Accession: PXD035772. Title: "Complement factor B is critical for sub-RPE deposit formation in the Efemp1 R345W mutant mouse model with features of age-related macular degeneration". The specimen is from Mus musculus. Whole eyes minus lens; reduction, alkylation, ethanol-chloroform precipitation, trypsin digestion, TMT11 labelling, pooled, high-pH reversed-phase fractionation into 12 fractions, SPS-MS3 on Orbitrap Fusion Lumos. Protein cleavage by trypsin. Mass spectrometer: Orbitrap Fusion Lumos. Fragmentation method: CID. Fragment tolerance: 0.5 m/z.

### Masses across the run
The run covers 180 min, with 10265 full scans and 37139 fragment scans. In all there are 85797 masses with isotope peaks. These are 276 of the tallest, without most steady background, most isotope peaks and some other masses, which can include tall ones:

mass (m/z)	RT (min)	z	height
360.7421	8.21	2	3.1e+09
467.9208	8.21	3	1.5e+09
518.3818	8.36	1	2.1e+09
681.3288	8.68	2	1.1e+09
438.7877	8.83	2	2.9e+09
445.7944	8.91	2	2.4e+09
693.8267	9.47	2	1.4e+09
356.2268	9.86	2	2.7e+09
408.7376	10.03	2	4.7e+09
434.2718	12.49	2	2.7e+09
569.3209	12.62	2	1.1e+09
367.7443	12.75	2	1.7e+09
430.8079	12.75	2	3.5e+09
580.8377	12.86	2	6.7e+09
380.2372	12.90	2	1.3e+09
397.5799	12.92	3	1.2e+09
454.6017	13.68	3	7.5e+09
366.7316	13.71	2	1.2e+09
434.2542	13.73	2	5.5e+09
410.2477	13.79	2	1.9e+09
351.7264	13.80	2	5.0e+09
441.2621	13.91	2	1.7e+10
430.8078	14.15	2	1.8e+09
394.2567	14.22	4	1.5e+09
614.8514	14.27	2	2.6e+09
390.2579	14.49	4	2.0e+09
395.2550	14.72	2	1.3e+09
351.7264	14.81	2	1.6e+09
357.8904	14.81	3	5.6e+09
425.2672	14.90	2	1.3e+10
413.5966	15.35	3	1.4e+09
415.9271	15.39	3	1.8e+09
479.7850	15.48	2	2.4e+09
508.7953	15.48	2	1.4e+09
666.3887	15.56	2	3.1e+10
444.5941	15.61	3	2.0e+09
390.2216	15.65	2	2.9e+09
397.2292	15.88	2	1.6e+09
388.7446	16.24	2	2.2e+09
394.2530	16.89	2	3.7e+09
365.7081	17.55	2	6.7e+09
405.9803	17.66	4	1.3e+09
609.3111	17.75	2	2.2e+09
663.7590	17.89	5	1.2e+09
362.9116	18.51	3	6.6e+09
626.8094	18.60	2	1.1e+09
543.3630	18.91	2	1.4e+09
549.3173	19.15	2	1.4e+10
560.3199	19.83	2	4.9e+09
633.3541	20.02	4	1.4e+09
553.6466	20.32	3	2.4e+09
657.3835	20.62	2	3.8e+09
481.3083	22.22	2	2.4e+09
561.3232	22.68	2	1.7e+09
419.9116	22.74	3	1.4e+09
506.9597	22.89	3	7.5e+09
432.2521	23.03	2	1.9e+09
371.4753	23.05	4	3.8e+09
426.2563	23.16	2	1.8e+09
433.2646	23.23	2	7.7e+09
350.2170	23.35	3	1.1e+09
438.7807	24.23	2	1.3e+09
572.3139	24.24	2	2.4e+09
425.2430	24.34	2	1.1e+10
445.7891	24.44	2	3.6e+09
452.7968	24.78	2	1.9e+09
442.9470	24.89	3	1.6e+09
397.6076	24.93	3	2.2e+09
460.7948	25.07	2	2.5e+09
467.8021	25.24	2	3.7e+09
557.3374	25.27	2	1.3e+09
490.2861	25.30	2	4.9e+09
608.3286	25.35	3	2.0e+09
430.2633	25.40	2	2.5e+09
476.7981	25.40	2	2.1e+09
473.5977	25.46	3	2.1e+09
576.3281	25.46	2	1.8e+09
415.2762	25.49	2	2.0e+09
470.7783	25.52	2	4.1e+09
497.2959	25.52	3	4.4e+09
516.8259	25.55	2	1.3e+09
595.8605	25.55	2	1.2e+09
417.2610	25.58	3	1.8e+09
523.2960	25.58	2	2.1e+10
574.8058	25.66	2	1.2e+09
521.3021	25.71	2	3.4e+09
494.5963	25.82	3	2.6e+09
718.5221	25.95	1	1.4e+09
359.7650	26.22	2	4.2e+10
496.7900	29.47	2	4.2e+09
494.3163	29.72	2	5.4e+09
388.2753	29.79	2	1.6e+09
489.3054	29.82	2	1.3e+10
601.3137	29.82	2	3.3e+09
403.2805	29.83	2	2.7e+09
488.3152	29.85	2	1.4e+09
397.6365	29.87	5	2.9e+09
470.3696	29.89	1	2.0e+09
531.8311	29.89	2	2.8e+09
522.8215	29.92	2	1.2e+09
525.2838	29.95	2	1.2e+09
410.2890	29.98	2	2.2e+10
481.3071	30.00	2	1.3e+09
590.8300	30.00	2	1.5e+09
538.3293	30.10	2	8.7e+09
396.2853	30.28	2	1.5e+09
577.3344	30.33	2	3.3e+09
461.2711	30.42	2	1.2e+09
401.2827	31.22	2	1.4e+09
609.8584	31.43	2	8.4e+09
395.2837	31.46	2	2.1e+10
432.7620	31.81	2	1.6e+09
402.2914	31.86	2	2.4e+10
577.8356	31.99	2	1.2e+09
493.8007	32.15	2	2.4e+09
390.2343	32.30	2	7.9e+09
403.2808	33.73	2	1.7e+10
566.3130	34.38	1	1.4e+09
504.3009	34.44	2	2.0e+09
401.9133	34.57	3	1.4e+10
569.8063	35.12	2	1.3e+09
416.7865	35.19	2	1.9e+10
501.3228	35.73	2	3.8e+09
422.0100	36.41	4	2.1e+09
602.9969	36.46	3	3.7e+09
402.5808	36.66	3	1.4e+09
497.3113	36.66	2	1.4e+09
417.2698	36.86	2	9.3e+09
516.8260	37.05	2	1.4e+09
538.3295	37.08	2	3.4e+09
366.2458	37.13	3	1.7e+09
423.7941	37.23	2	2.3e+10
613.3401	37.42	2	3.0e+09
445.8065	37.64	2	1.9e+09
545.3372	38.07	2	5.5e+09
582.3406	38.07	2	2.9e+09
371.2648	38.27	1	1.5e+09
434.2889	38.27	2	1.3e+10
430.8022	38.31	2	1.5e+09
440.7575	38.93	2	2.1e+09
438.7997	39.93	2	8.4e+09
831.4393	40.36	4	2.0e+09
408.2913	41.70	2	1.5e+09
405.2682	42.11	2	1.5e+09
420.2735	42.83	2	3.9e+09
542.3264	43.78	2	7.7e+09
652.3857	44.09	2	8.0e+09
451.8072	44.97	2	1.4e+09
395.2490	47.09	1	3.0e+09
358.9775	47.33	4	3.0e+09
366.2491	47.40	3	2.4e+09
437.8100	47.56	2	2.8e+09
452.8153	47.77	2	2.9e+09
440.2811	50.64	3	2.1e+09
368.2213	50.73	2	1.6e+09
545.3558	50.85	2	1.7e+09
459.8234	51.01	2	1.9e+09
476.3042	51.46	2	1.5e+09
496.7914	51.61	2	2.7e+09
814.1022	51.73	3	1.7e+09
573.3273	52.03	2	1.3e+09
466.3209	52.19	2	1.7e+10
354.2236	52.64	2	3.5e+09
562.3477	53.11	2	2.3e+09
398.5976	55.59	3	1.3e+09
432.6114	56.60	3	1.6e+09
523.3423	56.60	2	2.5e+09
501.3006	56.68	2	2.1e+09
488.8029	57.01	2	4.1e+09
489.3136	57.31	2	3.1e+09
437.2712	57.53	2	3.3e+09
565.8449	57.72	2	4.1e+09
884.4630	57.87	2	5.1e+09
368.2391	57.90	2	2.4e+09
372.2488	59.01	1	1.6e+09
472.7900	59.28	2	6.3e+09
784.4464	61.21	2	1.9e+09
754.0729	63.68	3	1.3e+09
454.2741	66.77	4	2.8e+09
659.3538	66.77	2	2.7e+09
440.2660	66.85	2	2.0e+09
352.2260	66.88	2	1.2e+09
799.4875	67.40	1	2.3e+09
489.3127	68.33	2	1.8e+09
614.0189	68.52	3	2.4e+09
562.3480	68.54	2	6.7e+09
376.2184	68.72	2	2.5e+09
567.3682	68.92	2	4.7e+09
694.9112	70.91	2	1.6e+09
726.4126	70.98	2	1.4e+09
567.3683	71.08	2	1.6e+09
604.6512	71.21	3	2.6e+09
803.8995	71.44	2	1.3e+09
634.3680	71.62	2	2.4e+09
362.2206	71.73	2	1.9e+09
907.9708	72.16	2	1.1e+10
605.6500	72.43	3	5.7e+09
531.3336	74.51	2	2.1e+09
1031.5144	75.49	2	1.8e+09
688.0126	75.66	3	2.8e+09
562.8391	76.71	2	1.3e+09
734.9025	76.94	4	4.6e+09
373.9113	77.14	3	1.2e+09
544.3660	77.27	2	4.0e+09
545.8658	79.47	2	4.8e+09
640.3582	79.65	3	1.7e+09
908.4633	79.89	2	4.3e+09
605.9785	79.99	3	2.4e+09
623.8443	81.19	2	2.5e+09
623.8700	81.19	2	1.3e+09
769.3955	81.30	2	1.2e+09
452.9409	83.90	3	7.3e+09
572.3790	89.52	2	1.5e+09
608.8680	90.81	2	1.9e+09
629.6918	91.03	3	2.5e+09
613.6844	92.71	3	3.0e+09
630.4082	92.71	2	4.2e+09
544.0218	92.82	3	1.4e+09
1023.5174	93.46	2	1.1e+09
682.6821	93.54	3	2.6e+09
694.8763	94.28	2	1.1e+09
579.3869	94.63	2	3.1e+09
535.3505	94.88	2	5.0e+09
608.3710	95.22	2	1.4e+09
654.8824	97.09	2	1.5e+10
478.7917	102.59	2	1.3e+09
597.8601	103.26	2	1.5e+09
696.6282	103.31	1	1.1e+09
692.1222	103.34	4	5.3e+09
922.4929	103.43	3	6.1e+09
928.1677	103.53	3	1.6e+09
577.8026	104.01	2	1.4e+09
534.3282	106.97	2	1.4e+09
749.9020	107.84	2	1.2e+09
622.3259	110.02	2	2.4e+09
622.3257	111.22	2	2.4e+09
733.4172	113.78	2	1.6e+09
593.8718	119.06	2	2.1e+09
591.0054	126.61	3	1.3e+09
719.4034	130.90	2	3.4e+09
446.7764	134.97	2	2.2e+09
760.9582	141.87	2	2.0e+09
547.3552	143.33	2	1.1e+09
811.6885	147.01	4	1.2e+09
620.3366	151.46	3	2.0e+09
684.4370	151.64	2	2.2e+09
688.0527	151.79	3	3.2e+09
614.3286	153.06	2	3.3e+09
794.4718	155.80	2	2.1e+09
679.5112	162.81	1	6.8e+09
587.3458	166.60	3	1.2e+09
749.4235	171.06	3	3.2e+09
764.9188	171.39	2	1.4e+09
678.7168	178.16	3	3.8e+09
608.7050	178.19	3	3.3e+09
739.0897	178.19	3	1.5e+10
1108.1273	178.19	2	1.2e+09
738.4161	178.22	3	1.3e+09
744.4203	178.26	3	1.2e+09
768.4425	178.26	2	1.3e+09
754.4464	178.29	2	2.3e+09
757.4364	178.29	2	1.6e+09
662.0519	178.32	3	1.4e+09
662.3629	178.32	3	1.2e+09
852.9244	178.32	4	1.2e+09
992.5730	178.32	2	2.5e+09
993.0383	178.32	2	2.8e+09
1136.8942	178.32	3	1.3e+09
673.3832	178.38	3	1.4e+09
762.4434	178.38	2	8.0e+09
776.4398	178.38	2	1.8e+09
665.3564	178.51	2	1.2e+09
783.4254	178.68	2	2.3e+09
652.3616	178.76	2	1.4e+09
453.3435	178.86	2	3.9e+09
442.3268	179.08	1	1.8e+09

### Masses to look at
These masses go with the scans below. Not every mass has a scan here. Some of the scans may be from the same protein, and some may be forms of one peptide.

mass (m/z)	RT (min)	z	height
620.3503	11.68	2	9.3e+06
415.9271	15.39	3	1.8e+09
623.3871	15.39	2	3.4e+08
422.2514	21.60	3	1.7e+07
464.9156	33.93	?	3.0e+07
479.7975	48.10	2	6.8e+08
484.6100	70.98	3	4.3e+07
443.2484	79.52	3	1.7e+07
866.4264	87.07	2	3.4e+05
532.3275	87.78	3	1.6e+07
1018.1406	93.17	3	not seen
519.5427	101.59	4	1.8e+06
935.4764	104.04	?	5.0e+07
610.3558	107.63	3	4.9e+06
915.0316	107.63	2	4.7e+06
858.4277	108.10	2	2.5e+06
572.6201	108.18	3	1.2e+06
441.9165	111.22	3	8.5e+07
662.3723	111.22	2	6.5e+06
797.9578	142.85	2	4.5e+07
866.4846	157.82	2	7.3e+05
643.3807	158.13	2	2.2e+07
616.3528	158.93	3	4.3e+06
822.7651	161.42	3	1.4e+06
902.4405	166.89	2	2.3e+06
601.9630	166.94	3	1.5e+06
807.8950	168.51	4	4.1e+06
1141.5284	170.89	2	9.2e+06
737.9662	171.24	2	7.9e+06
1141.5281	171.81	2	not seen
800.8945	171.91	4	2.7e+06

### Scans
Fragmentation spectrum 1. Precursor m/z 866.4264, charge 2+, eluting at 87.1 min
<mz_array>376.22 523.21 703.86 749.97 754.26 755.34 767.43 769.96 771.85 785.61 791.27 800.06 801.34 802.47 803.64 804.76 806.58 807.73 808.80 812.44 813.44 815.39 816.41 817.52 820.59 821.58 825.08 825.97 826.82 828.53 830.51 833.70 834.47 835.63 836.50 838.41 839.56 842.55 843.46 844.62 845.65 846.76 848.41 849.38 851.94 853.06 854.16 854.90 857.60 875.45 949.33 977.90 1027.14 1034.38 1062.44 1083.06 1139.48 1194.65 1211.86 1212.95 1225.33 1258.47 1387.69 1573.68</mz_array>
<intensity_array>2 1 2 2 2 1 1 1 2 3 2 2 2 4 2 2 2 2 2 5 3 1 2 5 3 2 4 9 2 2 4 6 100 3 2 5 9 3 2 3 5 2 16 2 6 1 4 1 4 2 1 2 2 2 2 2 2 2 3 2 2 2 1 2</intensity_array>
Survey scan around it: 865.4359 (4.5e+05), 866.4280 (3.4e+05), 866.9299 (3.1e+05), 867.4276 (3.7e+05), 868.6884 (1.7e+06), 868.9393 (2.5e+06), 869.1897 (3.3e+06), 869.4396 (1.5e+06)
Fragment assignments: 376.22 = y(1); 817.52 = b(5)-H2O; 857.60 = precursor-H2O^2+
Top hit: (+229.16)-DESC(+57.02)NNIM(+15.99)FK(+229.16)
Confidence: probable

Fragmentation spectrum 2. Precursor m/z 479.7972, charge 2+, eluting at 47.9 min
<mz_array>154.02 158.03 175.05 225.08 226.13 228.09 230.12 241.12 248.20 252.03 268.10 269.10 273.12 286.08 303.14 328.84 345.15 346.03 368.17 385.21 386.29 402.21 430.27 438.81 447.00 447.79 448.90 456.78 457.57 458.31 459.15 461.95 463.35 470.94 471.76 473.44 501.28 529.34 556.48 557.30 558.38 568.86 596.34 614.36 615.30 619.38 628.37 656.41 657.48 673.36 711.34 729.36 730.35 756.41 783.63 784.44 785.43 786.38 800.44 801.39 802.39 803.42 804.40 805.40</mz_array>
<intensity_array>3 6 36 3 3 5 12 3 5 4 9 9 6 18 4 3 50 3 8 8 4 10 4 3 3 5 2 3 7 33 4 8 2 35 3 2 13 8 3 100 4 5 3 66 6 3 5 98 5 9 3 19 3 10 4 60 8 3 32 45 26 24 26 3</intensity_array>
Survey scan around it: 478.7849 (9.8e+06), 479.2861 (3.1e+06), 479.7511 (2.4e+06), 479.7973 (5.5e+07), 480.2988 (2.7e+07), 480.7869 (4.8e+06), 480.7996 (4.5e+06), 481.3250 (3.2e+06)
Fragment assignments: no assignments
Top hit: no peptide assigned

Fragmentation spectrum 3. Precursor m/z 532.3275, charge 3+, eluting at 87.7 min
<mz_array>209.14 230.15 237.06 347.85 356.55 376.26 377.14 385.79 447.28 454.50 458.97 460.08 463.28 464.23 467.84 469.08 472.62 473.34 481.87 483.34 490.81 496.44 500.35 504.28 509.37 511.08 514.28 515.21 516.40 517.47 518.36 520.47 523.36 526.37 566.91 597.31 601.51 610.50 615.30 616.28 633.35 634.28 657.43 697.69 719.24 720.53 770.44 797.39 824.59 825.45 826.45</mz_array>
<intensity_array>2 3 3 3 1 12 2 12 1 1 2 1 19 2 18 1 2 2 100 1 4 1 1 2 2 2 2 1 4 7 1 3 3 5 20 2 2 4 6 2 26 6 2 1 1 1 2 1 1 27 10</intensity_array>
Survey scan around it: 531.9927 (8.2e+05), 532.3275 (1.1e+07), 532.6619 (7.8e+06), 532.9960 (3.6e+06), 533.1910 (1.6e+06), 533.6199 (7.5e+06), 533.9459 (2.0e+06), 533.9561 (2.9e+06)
Fragment assignments: 347.85 = b(5)-H2O^2+; 376.26 = y(1); 377.14 = y(1) M+1; 385.79 = y(5)^2+; 463.28 = y(2); 464.23 = y(2) M+1; 481.87 = b(7)^2+; 490.81 = y(7)^2+; 514.28 = b(3); 566.91 = b(9)^2+; 597.31 = b(4)-H2O; 610.50 = b(10)^2+; 615.30 = b(4); 616.28 = b(4) M+1; 633.35 = y(4); 634.28 = y(4) M+1; 770.44 = y(5); 825.45 = b(6); 826.45 = b(6) M+1
Top hit: (+229.16)-NGITPLHVASK(+229.16)
Confidence: confident

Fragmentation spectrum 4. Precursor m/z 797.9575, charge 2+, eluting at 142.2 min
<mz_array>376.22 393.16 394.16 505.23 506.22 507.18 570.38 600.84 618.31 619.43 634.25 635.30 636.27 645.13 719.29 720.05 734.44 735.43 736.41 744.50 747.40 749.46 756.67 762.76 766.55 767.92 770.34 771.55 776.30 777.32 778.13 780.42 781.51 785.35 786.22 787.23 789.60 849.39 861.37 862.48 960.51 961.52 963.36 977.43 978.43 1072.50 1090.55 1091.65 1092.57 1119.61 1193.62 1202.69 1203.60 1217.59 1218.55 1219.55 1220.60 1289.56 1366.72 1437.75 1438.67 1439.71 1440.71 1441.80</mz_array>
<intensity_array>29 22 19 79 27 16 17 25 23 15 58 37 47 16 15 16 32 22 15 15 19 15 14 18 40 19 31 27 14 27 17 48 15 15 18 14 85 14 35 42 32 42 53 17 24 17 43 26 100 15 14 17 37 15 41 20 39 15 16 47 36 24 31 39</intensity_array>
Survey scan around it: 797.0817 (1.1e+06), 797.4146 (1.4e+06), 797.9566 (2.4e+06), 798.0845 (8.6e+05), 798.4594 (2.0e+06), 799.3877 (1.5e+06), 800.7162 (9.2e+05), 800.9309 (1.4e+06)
Fragment assignments: 376.22 = y(1); 393.16 = b(1); 505.23 = y(2); 506.22 = b(2); 618.31 = y(3); 734.44 = b(4); 747.40 = y(4); 861.37 = y(5); 960.51 = y(6); 977.43 = b(6); 1072.50 = b(7)-H2O or y(7)-NH3; 1090.55 = b(7); 1091.65 = b(7) M+1; 1202.69 = y(8)
Top hit: (+229.16)-YLEVNELEK(+229.16)
Confidence: confident

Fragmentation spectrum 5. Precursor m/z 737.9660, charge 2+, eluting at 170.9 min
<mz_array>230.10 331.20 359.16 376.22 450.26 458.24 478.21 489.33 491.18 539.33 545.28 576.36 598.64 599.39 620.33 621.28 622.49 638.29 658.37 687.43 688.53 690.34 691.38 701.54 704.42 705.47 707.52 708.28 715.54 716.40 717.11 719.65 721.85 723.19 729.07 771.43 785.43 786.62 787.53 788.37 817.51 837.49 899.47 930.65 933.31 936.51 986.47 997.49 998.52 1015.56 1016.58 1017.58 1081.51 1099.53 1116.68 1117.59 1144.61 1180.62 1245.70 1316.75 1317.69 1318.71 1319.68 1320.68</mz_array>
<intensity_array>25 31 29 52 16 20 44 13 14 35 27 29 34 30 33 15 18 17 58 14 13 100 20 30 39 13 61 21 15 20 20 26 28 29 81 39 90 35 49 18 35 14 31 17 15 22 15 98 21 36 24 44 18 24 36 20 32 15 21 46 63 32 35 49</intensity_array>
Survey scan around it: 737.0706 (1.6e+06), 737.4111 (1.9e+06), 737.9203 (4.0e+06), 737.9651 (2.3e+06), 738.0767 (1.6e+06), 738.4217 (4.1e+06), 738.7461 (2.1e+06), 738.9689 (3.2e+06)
Fragment assignments: 331.20 = a(1); 359.16 = b(1); 376.22 = y(1); 458.24 = b(2); 489.33 = y(2); 545.28 = b(3); 576.36 = y(3); 658.37 = b(4); 687.43 = y(4)-NH3; 704.42 = y(4); 705.47 = y(4) M+1; 729.07 = precursor-H2O^2+; 771.43 = b(5); 817.51 = y(5); 899.47 = b(6); 930.65 = y(6); 986.47 = b(7); 1017.58 = y(7); 1099.53 = b(8); 1116.68 = y(8); 1117.59 = y(8) M+1
Top hit: (+229.16)-EVSLLQSLK(+229.16)
Confidence: confident

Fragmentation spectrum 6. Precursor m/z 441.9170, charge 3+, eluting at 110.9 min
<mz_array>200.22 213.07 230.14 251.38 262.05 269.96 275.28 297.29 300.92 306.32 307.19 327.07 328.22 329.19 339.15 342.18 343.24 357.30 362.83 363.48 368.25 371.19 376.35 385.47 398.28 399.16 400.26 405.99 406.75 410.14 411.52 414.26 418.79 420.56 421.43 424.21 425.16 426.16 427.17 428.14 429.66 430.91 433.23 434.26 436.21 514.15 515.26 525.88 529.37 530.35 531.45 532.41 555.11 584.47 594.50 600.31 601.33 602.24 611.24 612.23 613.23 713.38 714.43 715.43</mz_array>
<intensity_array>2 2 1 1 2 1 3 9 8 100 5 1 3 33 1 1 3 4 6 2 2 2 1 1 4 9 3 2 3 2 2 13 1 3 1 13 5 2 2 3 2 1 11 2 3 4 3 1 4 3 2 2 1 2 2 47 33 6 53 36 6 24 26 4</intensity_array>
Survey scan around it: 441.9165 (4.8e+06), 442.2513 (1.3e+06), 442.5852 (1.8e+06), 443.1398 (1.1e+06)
Fragment assignments: 262.05 = y(2); 297.29 = y(5)-H2O^2+; 300.92 = b(3)^2+; 306.32 = y(5)^2+; 357.30 = b(4)^2+; 362.83 = y(6)^2+; 398.28 = y(7)^2+; 399.16 = y(3); 400.26 = y(3) M+1; 514.15 = y(4); 529.37 = b(2); 600.31 = b(3); 611.24 = y(5); 713.38 = b(4)
Top hit: (+229.16)-WLAIPDHSR
Confidence: confident

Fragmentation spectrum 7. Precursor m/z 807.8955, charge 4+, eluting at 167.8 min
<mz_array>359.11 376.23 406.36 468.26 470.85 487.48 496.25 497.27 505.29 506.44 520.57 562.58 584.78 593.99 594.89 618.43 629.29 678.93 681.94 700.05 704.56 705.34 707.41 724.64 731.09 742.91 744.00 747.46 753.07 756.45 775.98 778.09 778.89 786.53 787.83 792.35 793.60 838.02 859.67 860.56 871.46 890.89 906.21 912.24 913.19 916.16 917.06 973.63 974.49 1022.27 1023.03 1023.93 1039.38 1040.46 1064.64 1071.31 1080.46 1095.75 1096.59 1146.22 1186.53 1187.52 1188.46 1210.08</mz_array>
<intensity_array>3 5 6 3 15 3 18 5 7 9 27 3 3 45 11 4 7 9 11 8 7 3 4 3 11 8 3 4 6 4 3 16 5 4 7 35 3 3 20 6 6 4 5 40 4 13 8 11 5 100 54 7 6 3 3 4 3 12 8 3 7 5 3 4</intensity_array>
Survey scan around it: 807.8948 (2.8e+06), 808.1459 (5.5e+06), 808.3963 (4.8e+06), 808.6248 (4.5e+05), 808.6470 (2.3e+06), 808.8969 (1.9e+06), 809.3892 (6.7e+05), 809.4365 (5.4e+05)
Fragment assignments: 376.23 = y(1); 468.26 = a(2); 470.85 = b(5)^2+; 496.25 = b(2); 497.27 = b(2) M+1; 505.29 = y(2); 520.57 = b(6)^2+; 593.99 = b(7)^2+; 618.43 = y(3); 681.94 = y(14)^3+; 700.05 = b(9)^2+; 731.09 = y(15)^3+; 747.46 = y(4); 756.45 = b(10)^2+; 778.09 = y(10)^2+; 838.02 = b(11)^2+; 859.67 = y(11)^2+; 912.24 = y(19)^3+; 916.16 = y(12)^2+; 973.63 = y(6) or y(13)^2+; 1022.27 = y(14)^2+; 1039.38 = b(6); 1040.46 = b(6) M+1; 1095.75 = y(15)^2+; 1186.53 = b(7); 1187.52 = b(7) M+1
Top hit: (+229.16)-EHPW(+31.99)EVM(+15.99)PDLYFYRDPEEIEK(+229.16)
Confidence: probable

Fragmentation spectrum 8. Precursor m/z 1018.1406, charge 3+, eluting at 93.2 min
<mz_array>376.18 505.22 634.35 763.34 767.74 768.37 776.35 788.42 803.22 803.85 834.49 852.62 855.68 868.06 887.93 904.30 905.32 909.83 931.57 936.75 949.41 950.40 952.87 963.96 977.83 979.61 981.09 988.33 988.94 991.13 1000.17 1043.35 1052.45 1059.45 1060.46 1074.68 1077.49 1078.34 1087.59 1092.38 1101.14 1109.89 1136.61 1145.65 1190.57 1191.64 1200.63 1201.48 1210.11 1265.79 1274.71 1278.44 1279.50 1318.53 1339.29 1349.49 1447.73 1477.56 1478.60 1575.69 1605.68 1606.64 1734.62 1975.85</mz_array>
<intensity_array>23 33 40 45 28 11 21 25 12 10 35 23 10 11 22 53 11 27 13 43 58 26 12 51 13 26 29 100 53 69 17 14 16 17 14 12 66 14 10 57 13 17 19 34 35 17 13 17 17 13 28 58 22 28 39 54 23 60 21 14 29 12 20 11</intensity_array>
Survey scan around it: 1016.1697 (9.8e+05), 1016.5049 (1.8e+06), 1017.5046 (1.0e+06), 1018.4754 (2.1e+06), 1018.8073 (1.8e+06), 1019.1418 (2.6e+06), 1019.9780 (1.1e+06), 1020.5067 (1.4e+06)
Fragment assignments: 376.18 = y(1); 505.22 = y(2); 634.35 = y(3); 763.34 = y(4); 767.74 = b(12)^2+; 776.35 = b(4); 788.42 = y(12)^2+; 803.22 = b(13)^2+; 834.49 = y(5); 852.62 = y(13)^2+; 868.06 = b(14)^2+; 887.93 = y(14)^2+; 904.30 = b(5); 905.32 = b(5) M+1; 949.41 = y(6); 950.40 = y(6) M+1; 952.87 = y(15)^2+; 979.61 = b(16)-H2O^2+; 981.09 = y(16)^2+; 988.33 = b(16)^2+; 1043.35 = b(17)-H2O^2+; 1052.45 = b(17)^2+; 1059.45 = y(7)-H2O; 1077.49 = y(7); 1078.34 = y(7) M+1; 1092.38 = b(7); 1101.14 = b(18)-H2O^2+; 1109.89 = b(18)^2+; 1136.61 = b(19)-H2O^2+; 1145.65 = b(19)^2+; 1190.57 = y(8); 1191.64 = y(8) M+1; 1201.48 = b(20)-H2O^2+ or b(20)-NH3^2+; 1210.11 = b(20)^2+; 1274.71 = b(21)^2+; 1278.44 = b(9); 1279.50 = b(9) M+1; 1318.53 = y(9); 1339.29 = b(22)^2+; 1349.49 = b(10); 1447.73 = y(10); 1477.56 = b(11); 1478.60 = b(11) M+1; 1575.69 = y(12); 1605.68 = b(13); 1606.64 = b(13) M+1; 1734.62 = b(14); 1975.85 = b(16)
Top hit: (+229.16)-C(+57.02)EQEQSTGEAQGAEQLQDAEEEK(+229.16)
Confidence: confident

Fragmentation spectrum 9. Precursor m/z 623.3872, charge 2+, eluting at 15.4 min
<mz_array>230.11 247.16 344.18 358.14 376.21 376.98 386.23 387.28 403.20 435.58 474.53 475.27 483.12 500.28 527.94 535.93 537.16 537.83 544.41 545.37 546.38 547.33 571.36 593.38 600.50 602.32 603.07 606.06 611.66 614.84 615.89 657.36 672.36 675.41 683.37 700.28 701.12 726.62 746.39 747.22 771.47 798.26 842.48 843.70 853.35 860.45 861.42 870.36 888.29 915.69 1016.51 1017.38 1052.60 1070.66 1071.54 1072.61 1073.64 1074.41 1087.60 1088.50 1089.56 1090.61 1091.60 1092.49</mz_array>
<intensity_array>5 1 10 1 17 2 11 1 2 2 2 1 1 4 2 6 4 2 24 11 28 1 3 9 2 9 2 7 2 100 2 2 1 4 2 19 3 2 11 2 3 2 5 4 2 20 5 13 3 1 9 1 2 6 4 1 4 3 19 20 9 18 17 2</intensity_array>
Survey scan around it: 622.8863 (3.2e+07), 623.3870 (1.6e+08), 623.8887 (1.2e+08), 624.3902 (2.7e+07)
Fragment assignments: 376.21 = y(1); 386.23 = b(1); 387.28 = b(1) M+1; 475.27 = y(2); 500.28 = b(2); 546.38 = y(3); 547.33 = y(3) M+1; 571.36 = b(3); 675.41 = y(4); 700.28 = b(4); 701.12 = b(4) M+1; 746.39 = y(5); 747.22 = y(5) M+1; 771.47 = b(5); 853.35 = b(6)-NH3; 860.45 = y(6); 861.42 = y(6) M+1; 870.36 = b(6)
Top hit: (+229.16)-RNAEAVK(+229.16)
Confidence: confident

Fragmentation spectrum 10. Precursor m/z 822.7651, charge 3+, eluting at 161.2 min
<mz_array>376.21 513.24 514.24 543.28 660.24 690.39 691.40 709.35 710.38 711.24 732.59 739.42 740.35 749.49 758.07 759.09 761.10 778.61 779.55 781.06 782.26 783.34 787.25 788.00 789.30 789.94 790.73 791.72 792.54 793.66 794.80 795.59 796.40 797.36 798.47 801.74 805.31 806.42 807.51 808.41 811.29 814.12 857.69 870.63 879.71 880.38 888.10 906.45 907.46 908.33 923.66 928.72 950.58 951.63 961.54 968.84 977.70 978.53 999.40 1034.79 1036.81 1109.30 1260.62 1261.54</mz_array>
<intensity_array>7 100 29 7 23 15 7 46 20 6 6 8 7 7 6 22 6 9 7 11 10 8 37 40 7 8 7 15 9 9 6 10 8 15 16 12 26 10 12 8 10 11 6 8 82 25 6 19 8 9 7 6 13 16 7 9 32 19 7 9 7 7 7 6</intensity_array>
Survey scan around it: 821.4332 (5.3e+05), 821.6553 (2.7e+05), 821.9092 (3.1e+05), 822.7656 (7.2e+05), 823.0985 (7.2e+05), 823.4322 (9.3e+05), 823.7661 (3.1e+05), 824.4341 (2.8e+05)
Fragment assignments: 513.24 = y(5); 514.24 = y(5) M+1; 543.28 = b(3); 690.39 = b(4); 709.35 = y(7); 710.38 = y(7) M+1; 732.59 = y(14)^2+; 759.09 = b(11)^2+; 778.61 = b(12)-H2O^2+; 781.06 = y(15)^2+; 787.25 = b(12)^2+; 814.12 = b(13)-H2O^2+; 879.71 = b(14)^2+; 906.45 = b(6); 907.46 = b(6) M+1; 950.58 = y(10); 977.70 = b(16)^2+; 1260.62 = b(9); 1261.54 = b(9) M+1
Top hit: (+229.16)-AELFESPQEQQGALPVPGPSR
Confidence: probable

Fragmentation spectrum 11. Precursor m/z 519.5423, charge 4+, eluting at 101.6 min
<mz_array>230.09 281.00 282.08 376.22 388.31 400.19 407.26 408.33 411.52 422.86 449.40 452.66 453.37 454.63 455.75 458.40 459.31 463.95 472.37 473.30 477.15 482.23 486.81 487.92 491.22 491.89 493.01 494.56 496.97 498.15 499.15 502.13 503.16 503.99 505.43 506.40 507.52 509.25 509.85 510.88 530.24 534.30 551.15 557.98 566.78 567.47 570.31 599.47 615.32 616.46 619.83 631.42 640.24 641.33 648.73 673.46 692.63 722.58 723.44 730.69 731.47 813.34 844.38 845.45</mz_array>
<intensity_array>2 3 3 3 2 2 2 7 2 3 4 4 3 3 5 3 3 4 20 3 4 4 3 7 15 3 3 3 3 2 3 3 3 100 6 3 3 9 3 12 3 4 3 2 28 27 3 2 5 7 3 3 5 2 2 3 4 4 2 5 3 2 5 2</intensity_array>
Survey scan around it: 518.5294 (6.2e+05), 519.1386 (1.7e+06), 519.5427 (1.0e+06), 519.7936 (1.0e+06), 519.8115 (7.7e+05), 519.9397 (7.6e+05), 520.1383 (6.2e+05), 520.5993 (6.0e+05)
Fragment assignments: 376.22 = y(1); 472.37 = b(8)^2+; 509.25 = y(7)^2+; 566.78 = y(8)^2+; 844.38 = b(7); 845.45 = b(7) M+1
Top hit: (+229.16)-AGTGVDNVDLEAATRK(+229.16)
Confidence: confident

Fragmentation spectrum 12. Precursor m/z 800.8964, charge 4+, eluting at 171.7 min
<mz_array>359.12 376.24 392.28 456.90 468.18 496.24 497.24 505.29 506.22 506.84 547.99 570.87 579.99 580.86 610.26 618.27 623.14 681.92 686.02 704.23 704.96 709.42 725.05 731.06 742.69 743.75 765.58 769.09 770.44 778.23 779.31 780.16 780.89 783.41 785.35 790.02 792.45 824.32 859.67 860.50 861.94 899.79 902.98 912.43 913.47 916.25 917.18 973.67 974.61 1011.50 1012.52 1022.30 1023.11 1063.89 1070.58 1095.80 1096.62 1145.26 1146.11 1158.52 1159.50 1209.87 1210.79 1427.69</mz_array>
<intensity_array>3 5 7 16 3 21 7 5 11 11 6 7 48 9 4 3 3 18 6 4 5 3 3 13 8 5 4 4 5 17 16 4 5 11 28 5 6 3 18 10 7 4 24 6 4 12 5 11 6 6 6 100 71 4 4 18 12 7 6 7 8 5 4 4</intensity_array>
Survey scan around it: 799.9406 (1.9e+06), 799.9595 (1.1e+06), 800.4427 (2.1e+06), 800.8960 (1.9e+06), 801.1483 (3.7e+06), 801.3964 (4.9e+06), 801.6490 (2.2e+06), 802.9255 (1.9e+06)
Compared with scan 7, the neutral mass is about 28.00 Da lighter. Shared peaks include scan 7's y(3), y(10)^2+, y(11)^2+, y(12)^2+, y(14)^2+, y(14)^3+, y(15)^2+ and y(15)^3+. Shifted by that mass, divided by the ion's charge: that scan's b(5)^2+ to 456.90, b(6) to 1011.50, b(6)^2+ to 506.22, b(7) to 1158.52, b(7)^2+ to 579.99.
Fragment assignments: 376.24 = y(1); 392.28 = b(4)^2+; 456.90 = b(5)^2+; 496.24 = b(2); 497.24 = b(2) M+1; 505.29 = y(2); 506.22 = b(6)^2+; 579.99 = b(7)^2+; 618.27 = y(3); 681.92 = y(14)^3+; 686.02 = b(9)^2+; 731.06 = y(15)^3+; 742.69 = b(10)^2+; 778.23 = y(10)^2+; 783.41 = b(4); 859.67 = y(11)^2+; 912.43 = b(5); 916.25 = y(12)^2+; 973.67 = y(6) or y(13)^2+; 1011.50 = b(6); 1022.30 = y(14)^2+; 1070.58 = y(7)-H2O; 1095.80 = y(15)^2+; 1145.26 = y(16)^2+; 1158.52 = b(7); 1209.87 = y(17)^2+
Top hit: (+229.16)-EHPW(+3.99)EVM(+15.99)PDLYFYRDPEEIEK(+229.16)
Confidence: probable

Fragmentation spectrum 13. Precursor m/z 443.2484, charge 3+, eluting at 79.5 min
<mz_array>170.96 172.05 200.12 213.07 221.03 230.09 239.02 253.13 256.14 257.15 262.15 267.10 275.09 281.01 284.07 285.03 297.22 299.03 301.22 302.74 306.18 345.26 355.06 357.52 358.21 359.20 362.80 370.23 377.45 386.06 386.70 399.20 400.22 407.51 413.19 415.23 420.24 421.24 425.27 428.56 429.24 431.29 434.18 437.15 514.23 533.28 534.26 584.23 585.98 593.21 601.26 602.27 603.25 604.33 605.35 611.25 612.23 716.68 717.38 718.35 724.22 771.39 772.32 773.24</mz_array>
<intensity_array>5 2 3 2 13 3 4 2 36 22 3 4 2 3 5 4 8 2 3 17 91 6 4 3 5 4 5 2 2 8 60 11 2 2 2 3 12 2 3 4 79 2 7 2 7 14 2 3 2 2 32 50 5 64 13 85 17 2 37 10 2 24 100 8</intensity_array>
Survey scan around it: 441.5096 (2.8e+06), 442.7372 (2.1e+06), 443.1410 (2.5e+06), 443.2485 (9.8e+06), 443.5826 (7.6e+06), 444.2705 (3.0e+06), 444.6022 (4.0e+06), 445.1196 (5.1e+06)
Relative to scan 6, the neutral mass is about 3.99 Da heavier. The peaks in common include scan 6's y(2), y(3), y(4), y(5), y(5)^2+ and y(6)^2+. Shifted by that mass, divided by the ion's charge: scan 6's b(2) to 533.28, b(3) to 604.33, b(3)^2+ to 302.74, b(4) to 717.38.
Fragment assignments: 262.15 = y(2); 302.74 = b(3)^2+; 306.18 = y(5)^2+; 362.80 = y(6)^2+; 399.20 = y(3); 400.22 = y(3) M+1; 420.24 = b(1); 421.24 = b(1) M+1; 514.23 = y(4); 533.28 = b(2); 534.26 = b(2) M+1; 604.33 = b(3); 605.35 = b(3) M+1; 611.25 = y(5); 612.23 = y(5) M+1; 717.38 = b(4); 718.35 = b(4) M+1
Top hit: (+229.16)-W(+3.99)LAIPDHSR
Confidence: probable

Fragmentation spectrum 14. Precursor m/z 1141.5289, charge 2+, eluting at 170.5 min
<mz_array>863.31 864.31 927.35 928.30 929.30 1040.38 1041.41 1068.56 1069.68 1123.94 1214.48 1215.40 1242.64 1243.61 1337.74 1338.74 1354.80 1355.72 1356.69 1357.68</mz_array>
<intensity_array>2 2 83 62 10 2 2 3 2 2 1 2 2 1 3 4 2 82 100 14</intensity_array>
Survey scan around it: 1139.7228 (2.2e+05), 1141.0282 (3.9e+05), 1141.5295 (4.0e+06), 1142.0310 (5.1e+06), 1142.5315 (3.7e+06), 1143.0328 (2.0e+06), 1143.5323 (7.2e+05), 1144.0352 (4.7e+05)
Fragment assignments: 927.35 = y(7); 928.30 = y(7) M+1; 1040.38 = y(8); 1068.56 = b(8); 1069.68 = b(8) M+1; 1242.64 = b(10); 1243.61 = b(10) M+1; 1337.74 = b(11)-H2O; 1338.74 = b(11)-NH3; 1355.72 = b(11)
Top hit: (+229.16)-LDGNPLTQSSLPPDM(+15.99)YEC(+57.02)
Confidence: unlikely
Alternative assignments: (+229.16)-LDGNPLTQSSLP(+15.99)PDMYEC(+57.02) - unlikely; (+229.16)-LDGNPLTQSSLPP(+15.99)DMYEC(+57.02) - unlikely

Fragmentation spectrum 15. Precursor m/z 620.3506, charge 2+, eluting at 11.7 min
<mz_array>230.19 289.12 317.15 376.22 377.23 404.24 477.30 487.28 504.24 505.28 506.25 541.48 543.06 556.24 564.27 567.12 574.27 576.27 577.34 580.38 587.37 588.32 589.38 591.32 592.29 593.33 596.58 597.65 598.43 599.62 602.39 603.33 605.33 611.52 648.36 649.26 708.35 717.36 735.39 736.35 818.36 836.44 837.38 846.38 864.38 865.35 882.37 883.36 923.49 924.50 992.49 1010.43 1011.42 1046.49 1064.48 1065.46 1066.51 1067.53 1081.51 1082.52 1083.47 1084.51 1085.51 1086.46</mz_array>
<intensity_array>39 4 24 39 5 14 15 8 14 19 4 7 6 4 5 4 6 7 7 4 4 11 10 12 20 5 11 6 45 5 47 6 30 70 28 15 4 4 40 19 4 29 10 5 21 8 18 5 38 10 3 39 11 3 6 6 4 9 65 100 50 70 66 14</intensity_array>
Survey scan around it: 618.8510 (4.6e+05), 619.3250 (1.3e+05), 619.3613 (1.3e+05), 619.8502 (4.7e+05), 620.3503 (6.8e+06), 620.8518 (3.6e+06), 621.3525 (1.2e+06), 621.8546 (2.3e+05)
Fragment assignments: 289.12 = a(1); 317.15 = b(1); 376.22 = y(1) or a(2); 404.24 = b(2); 477.30 = a(3); 487.28 = b(3)-H2O or y(2)-NH3; 504.24 = y(2); 505.28 = b(3); 506.25 = b(3) M+1; 564.27 = a(4); 591.32 = y(3); 592.29 = b(4); 593.33 = b(4) M+1; 611.52 = precursor-H2O^2+; 648.36 = y(4); 708.35 = a(6); 717.36 = y(5)-H2O; 735.39 = y(5); 736.35 = b(6); 818.36 = y(6)-H2O; 836.44 = y(6); 837.38 = y(6) M+1; 846.38 = b(7)-H2O; 864.38 = b(7); 865.35 = b(7) M+1; 923.49 = y(7); 924.50 = y(7) M+1
Top hit: (+229.16)-SSTSGSQK(+229.16)
Confidence: confident

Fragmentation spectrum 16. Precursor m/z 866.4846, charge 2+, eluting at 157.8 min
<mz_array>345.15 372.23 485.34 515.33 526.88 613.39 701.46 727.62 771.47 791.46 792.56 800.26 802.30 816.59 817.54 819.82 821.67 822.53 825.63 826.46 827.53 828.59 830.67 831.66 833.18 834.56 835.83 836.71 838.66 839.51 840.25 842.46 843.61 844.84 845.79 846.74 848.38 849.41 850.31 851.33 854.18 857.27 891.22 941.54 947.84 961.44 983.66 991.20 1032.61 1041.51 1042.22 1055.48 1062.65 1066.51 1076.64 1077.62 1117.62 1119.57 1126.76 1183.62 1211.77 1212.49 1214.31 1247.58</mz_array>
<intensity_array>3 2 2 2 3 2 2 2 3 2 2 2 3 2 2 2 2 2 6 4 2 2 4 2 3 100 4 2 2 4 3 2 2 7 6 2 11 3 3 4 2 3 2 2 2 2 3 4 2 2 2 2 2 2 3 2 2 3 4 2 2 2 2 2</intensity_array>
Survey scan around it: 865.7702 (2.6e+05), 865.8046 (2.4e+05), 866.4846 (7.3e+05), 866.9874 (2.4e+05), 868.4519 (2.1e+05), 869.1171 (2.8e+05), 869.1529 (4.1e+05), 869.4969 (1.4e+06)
Fragment assignments: 372.23 = b(2); 485.34 = b(3); 613.39 = b(4); 771.47 = b(6); 828.59 = b(7); 941.54 = b(8); 1119.57 = y(10); 1247.58 = y(11)
Top hit: (+229.16)-AAIQSAGLM(+15.99)EILNR
Confidence: probable

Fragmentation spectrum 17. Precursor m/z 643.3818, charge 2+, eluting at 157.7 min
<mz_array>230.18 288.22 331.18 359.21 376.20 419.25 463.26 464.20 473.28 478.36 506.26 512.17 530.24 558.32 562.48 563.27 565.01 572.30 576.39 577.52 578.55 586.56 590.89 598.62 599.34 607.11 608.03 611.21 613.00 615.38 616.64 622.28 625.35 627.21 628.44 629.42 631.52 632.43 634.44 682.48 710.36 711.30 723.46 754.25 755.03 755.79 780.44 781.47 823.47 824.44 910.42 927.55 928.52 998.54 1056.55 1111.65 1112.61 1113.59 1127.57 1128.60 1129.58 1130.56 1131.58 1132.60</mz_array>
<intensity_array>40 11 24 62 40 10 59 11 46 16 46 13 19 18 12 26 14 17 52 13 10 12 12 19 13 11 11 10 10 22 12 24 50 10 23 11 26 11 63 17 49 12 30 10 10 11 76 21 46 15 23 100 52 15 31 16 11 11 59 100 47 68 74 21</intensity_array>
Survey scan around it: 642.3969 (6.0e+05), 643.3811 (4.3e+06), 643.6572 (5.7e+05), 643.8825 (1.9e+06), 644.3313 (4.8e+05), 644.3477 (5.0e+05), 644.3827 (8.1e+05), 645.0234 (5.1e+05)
Fragment assignments: 331.18 = a(1); 359.21 = b(1); 376.20 = y(1); 463.26 = y(2); 464.20 = y(2) M+1; 478.36 = a(2); 506.26 = b(2); 563.27 = b(3); 576.39 = y(3); 577.52 = y(3) M+1; 634.44 = precursor-H2O^2+; 710.36 = b(4); 711.30 = b(4) M+1; 723.46 = y(4); 780.44 = y(5); 781.47 = y(5) M+1; 823.47 = b(5); 824.44 = b(5) M+1; 910.42 = b(6); 927.55 = y(6); 928.52 = y(6) M+1
Top hit: (+229.16)-EFGFLSK(+229.16)
Confidence: confident

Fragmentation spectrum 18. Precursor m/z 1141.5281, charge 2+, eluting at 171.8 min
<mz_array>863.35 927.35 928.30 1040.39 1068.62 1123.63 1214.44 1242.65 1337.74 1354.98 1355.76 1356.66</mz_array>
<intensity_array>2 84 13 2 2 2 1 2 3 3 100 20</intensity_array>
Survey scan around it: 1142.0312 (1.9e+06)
Fragment assignments: 927.35 = y(7); 928.30 = y(7) M+1; 1040.39 = y(8); 1068.62 = b(8); 1214.44 = y(10); 1242.65 = b(10); 1337.74 = b(11)-H2O; 1355.76 = b(11); 1356.66 = b(11) M+1
Top hit: (+229.16)-LDGNPLTQSSLPPDM(+15.99)YEC(+57.02)
Confidence: unlikely
Alternative assignments: (+229.16)-LDGNPLTQSSLP(+15.99)PDMYEC(+57.02) - unlikely; (+229.16)-LDGNPLTQSSLPP(+15.99)DMYEC(+57.02) - unlikely

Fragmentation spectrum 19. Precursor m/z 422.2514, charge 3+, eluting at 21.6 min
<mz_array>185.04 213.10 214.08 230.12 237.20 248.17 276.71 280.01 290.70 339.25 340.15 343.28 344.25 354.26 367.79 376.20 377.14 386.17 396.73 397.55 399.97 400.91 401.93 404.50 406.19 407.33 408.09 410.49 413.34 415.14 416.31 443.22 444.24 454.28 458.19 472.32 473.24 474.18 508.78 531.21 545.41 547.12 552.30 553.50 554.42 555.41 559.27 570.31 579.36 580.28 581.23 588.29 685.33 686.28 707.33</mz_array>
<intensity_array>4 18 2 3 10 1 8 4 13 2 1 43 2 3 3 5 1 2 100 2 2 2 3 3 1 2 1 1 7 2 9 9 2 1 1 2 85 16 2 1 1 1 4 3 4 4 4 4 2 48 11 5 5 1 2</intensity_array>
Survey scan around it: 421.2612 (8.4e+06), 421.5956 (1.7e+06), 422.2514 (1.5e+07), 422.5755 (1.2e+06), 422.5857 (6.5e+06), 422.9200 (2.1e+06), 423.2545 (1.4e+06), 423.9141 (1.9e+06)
Fragment assignments: 237.20 = y(2)^2+; 290.70 = b(3)^2+; 343.28 = y(4)^2+; 376.20 = y(1); 377.14 = y(1) M+1; 396.73 = b(5)^2+; 415.14 = a(2); 416.31 = precursor-H2O^3+; 443.22 = b(2); 444.24 = b(2) M+1; 473.24 = y(2); 474.18 = y(2) M+1; 552.30 = a(3); 570.31 = y(3)-H2O; 580.28 = b(3); 581.23 = b(3) M+1; 588.29 = y(3); 685.33 = y(4); 686.28 = y(4) M+1
Top hit: (+229.16)-NVHPDPK(+229.16)
Confidence: confident

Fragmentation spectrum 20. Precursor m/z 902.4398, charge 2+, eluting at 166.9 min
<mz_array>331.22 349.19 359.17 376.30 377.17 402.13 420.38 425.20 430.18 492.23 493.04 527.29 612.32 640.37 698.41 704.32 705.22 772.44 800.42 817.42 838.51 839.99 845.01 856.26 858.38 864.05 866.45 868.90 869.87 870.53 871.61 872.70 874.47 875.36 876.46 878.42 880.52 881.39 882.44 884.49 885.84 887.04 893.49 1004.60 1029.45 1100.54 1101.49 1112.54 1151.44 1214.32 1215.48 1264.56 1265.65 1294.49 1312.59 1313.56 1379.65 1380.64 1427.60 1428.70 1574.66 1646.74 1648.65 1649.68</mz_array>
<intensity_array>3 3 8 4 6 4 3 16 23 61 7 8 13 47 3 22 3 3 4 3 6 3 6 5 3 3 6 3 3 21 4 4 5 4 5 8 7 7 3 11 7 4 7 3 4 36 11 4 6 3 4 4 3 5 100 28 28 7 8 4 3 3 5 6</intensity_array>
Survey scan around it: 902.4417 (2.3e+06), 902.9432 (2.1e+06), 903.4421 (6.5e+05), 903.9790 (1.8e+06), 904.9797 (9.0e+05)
Fragment assignments: 349.19 = a(1); 377.17 = b(1); 425.20 = y(3); 492.23 = b(2); 493.04 = b(2) M+1; 704.32 = b(4); 705.22 = b(4) M+1; 800.42 = y(6); 858.38 = b(6)-H2O; 876.46 = b(6); 893.49 = precursor-H2O^2+; 1004.60 = b(7); 1029.45 = y(8); 1100.54 = y(9); 1101.49 = y(9) M+1; 1151.44 = b(8); 1215.48 = y(10); 1264.56 = b(9); 1265.65 = b(9) M+1; 1294.49 = y(11)-H2O; 1312.59 = y(11); 1313.56 = y(11) M+1; 1379.65 = b(10); 1380.64 = b(10) M+1; 1427.60 = y(12); 1428.70 = y(12) M+1
Top hit: (+229.16)-FDPDATQFIDYSR
Confidence: confident

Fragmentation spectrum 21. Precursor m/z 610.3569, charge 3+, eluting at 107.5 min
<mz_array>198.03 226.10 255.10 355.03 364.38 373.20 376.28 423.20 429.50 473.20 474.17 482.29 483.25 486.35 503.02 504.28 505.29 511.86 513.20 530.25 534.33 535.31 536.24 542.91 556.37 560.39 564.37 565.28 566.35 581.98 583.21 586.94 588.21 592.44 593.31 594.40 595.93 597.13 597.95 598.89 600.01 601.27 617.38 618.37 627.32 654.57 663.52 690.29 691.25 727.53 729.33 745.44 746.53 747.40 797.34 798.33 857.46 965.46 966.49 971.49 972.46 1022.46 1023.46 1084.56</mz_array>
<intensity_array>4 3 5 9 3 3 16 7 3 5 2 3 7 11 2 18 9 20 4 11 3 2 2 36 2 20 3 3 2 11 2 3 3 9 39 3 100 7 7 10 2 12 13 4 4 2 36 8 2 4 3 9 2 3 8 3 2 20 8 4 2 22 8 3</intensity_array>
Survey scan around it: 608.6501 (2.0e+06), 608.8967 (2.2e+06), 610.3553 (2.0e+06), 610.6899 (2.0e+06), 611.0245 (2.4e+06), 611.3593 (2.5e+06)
Fragment assignments: 373.20 = y(4)^2+; 376.28 = y(1); 486.35 = b(6)^2+ or y(2)-H2O; 504.28 = y(2); 542.91 = b(7)^2+; 601.27 = b(3); 617.38 = y(3); 618.37 = y(3) M+1; 663.52 = b(9)^2+; 729.33 = b(4); 745.44 = y(4); 746.53 = y(4) M+1; 857.46 = b(5); 971.49 = b(6); 1084.56 = b(7)
Top hit: (+229.16)-ELEQQNLQLQK(+229.16)
Confidence: probable

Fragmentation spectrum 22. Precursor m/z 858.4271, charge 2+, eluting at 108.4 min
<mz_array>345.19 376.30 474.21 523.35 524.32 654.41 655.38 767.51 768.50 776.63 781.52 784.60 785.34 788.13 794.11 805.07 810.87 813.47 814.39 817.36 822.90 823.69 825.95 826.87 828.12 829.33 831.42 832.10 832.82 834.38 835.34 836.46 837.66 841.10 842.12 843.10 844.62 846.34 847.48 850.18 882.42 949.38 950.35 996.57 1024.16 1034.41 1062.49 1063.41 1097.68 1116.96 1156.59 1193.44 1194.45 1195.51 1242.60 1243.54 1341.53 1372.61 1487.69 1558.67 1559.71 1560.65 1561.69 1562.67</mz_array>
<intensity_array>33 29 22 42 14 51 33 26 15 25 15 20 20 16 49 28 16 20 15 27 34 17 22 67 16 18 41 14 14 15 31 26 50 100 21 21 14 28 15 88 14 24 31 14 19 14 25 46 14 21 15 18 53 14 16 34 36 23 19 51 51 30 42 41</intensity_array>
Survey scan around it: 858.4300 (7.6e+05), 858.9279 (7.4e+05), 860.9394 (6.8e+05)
Fragment assignments: 345.19 = b(1); 376.30 = y(1); 474.21 = b(2); 523.35 = y(2); 524.32 = y(2) M+1; 654.41 = y(3); 767.51 = y(4); 768.50 = y(4) M+1; 817.36 = b(5)-H2O; 835.34 = b(5); 949.38 = b(6); 1062.49 = b(7); 1193.44 = b(8); 1242.60 = y(8)
Top hit: (+229.16)-DESC(+57.02)NNIMFK(+229.16)
Confidence: confident

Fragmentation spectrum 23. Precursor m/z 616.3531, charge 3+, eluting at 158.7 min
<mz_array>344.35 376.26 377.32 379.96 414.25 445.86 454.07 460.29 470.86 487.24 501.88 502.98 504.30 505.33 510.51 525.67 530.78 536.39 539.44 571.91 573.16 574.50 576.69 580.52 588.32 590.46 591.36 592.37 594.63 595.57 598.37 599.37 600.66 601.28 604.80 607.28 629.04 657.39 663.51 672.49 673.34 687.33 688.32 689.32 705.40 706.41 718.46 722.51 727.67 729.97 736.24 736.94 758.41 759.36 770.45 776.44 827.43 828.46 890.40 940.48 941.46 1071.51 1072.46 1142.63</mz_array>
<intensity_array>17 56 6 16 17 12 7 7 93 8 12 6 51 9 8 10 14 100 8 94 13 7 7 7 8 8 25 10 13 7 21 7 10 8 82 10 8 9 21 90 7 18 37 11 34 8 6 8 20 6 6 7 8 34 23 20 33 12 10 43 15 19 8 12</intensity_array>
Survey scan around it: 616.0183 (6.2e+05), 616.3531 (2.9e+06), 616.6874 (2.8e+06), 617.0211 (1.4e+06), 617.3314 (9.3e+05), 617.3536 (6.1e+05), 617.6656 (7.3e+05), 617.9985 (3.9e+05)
Fragment assignments: 376.26 = y(1); 377.32 = y(1) M+1; 414.25 = b(6)^2+; 470.86 = b(7)^2+; 501.88 = y(7)-H2O^2+; 504.30 = y(2); 505.33 = y(2) M+1; 536.39 = b(8)^2+; 539.44 = y(8)^2+; 571.91 = b(9)^2+; 591.36 = y(3); 592.37 = y(3) M+1; 629.04 = b(10)^2+; 657.39 = b(4); 663.51 = b(11)-H2O^2+; 672.49 = b(11)^2+; 705.40 = y(4); 706.41 = y(4) M+1; 758.41 = y(5)-H2O; 770.45 = b(5); 776.44 = y(5); 827.43 = b(6); 828.46 = b(6) M+1; 890.40 = y(6)-NH3; 940.48 = b(7); 941.46 = b(7) M+1; 1071.51 = b(8); 1072.46 = b(8) M+1; 1142.63 = b(9)
Top hit: (+229.16)-GQELIGLMANSQK(+229.16)
Confidence: confident

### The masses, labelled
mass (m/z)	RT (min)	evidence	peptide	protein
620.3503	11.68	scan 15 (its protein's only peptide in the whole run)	(+229.16)-SSTSGSQK(+229.16)	Trpm1 (rests on one peptide)
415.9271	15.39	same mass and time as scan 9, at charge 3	(+229.16)-RNAEAVK(+229.16)	Myh2 (or a close relative)
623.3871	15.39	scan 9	(+229.16)-RNAEAVK(+229.16)	Myh2 (or a close relative)
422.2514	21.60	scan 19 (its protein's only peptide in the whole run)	(+229.16)-NVHPDPK(+229.16)	Lmbrd2 (rests on one peptide)
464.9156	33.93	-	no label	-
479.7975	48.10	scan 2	no label	-
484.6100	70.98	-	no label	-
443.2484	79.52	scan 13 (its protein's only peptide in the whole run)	(+229.16)-W(+3.99)LAIPDHSR	Eci1 (rests on one peptide)
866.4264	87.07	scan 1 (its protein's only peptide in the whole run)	(+229.16)-DESC(+57.02)NNIM(+15.99)FK(+229.16)	Il33 (rests on one peptide)
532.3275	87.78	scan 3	(+229.16)-NGITPLHVASK(+229.16)	Ank2
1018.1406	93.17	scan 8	(+229.16)-C(+57.02)EQEQSTGEAQGAEQLQDAEEEK(+229.16)	Tmx4
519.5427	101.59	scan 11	(+229.16)-AGTGVDNVDLEAATRK(+229.16)	Phgdh
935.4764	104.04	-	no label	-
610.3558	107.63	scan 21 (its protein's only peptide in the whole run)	(+229.16)-ELEQQNLQLQK(+229.16)	Cgn (rests on one peptide)
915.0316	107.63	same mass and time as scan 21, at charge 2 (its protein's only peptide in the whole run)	(+229.16)-ELEQQNLQLQK(+229.16)	Cgn (rests on one peptide)
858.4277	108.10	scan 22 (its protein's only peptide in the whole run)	(+229.16)-DESC(+57.02)NNIMFK(+229.16)	Il33 (rests on one peptide)
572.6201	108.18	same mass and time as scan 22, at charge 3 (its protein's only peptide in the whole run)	(+229.16)-DESC(+57.02)NNIMFK(+229.16)	Il33 (rests on one peptide)
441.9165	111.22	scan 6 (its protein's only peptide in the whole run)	(+229.16)-WLAIPDHSR	Eci1 (rests on one peptide)
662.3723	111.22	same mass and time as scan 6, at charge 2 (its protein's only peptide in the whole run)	(+229.16)-WLAIPDHSR	Eci1 (rests on one peptide)
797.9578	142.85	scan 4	(+229.16)-YLEVNELEK(+229.16)	Lum
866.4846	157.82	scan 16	(+229.16)-AAIQSAGLM(+15.99)EILNR	Tgfbi
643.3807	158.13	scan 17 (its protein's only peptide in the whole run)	(+229.16)-EFGFLSK(+229.16)	Hint3 (rests on one peptide)
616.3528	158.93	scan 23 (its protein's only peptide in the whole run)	(+229.16)-GQELIGLMANSQK(+229.16)	Snap47 (rests on one peptide)
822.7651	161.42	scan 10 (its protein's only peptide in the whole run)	(+229.16)-AELFESPQEQQGALPVPGPSR	Dennd4b (rests on one peptide)
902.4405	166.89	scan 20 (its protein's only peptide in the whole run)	(+229.16)-FDPDATQFIDYSR	Scn4a (rests on one peptide)
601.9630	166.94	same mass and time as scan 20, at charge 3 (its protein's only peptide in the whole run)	(+229.16)-FDPDATQFIDYSR	Scn4a (rests on one peptide)
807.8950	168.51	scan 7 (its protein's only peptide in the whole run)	(+229.16)-EHPW(+31.99)EVM(+15.99)PDLYFYRDPEEIEK(+229.16)	Rpsa (rests on one peptide)
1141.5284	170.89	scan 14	(+229.16)-LDGNPLTQSSLPPDM(+15.99)YEC(+57.02) (only a guess)	Lum, if the peptide is right
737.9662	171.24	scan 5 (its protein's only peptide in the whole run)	(+229.16)-EVSLLQSLK(+229.16)	Lrrc30 (rests on one peptide)
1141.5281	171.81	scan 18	(+229.16)-LDGNPLTQSSLPPDM(+15.99)YEC(+57.02) (only a guess)	Lum, if the peptide is right
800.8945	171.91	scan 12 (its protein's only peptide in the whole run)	(+229.16)-EHPW(+3.99)EVM(+15.99)PDLYFYRDPEEIEK(+229.16)	Rpsa (rests on one peptide)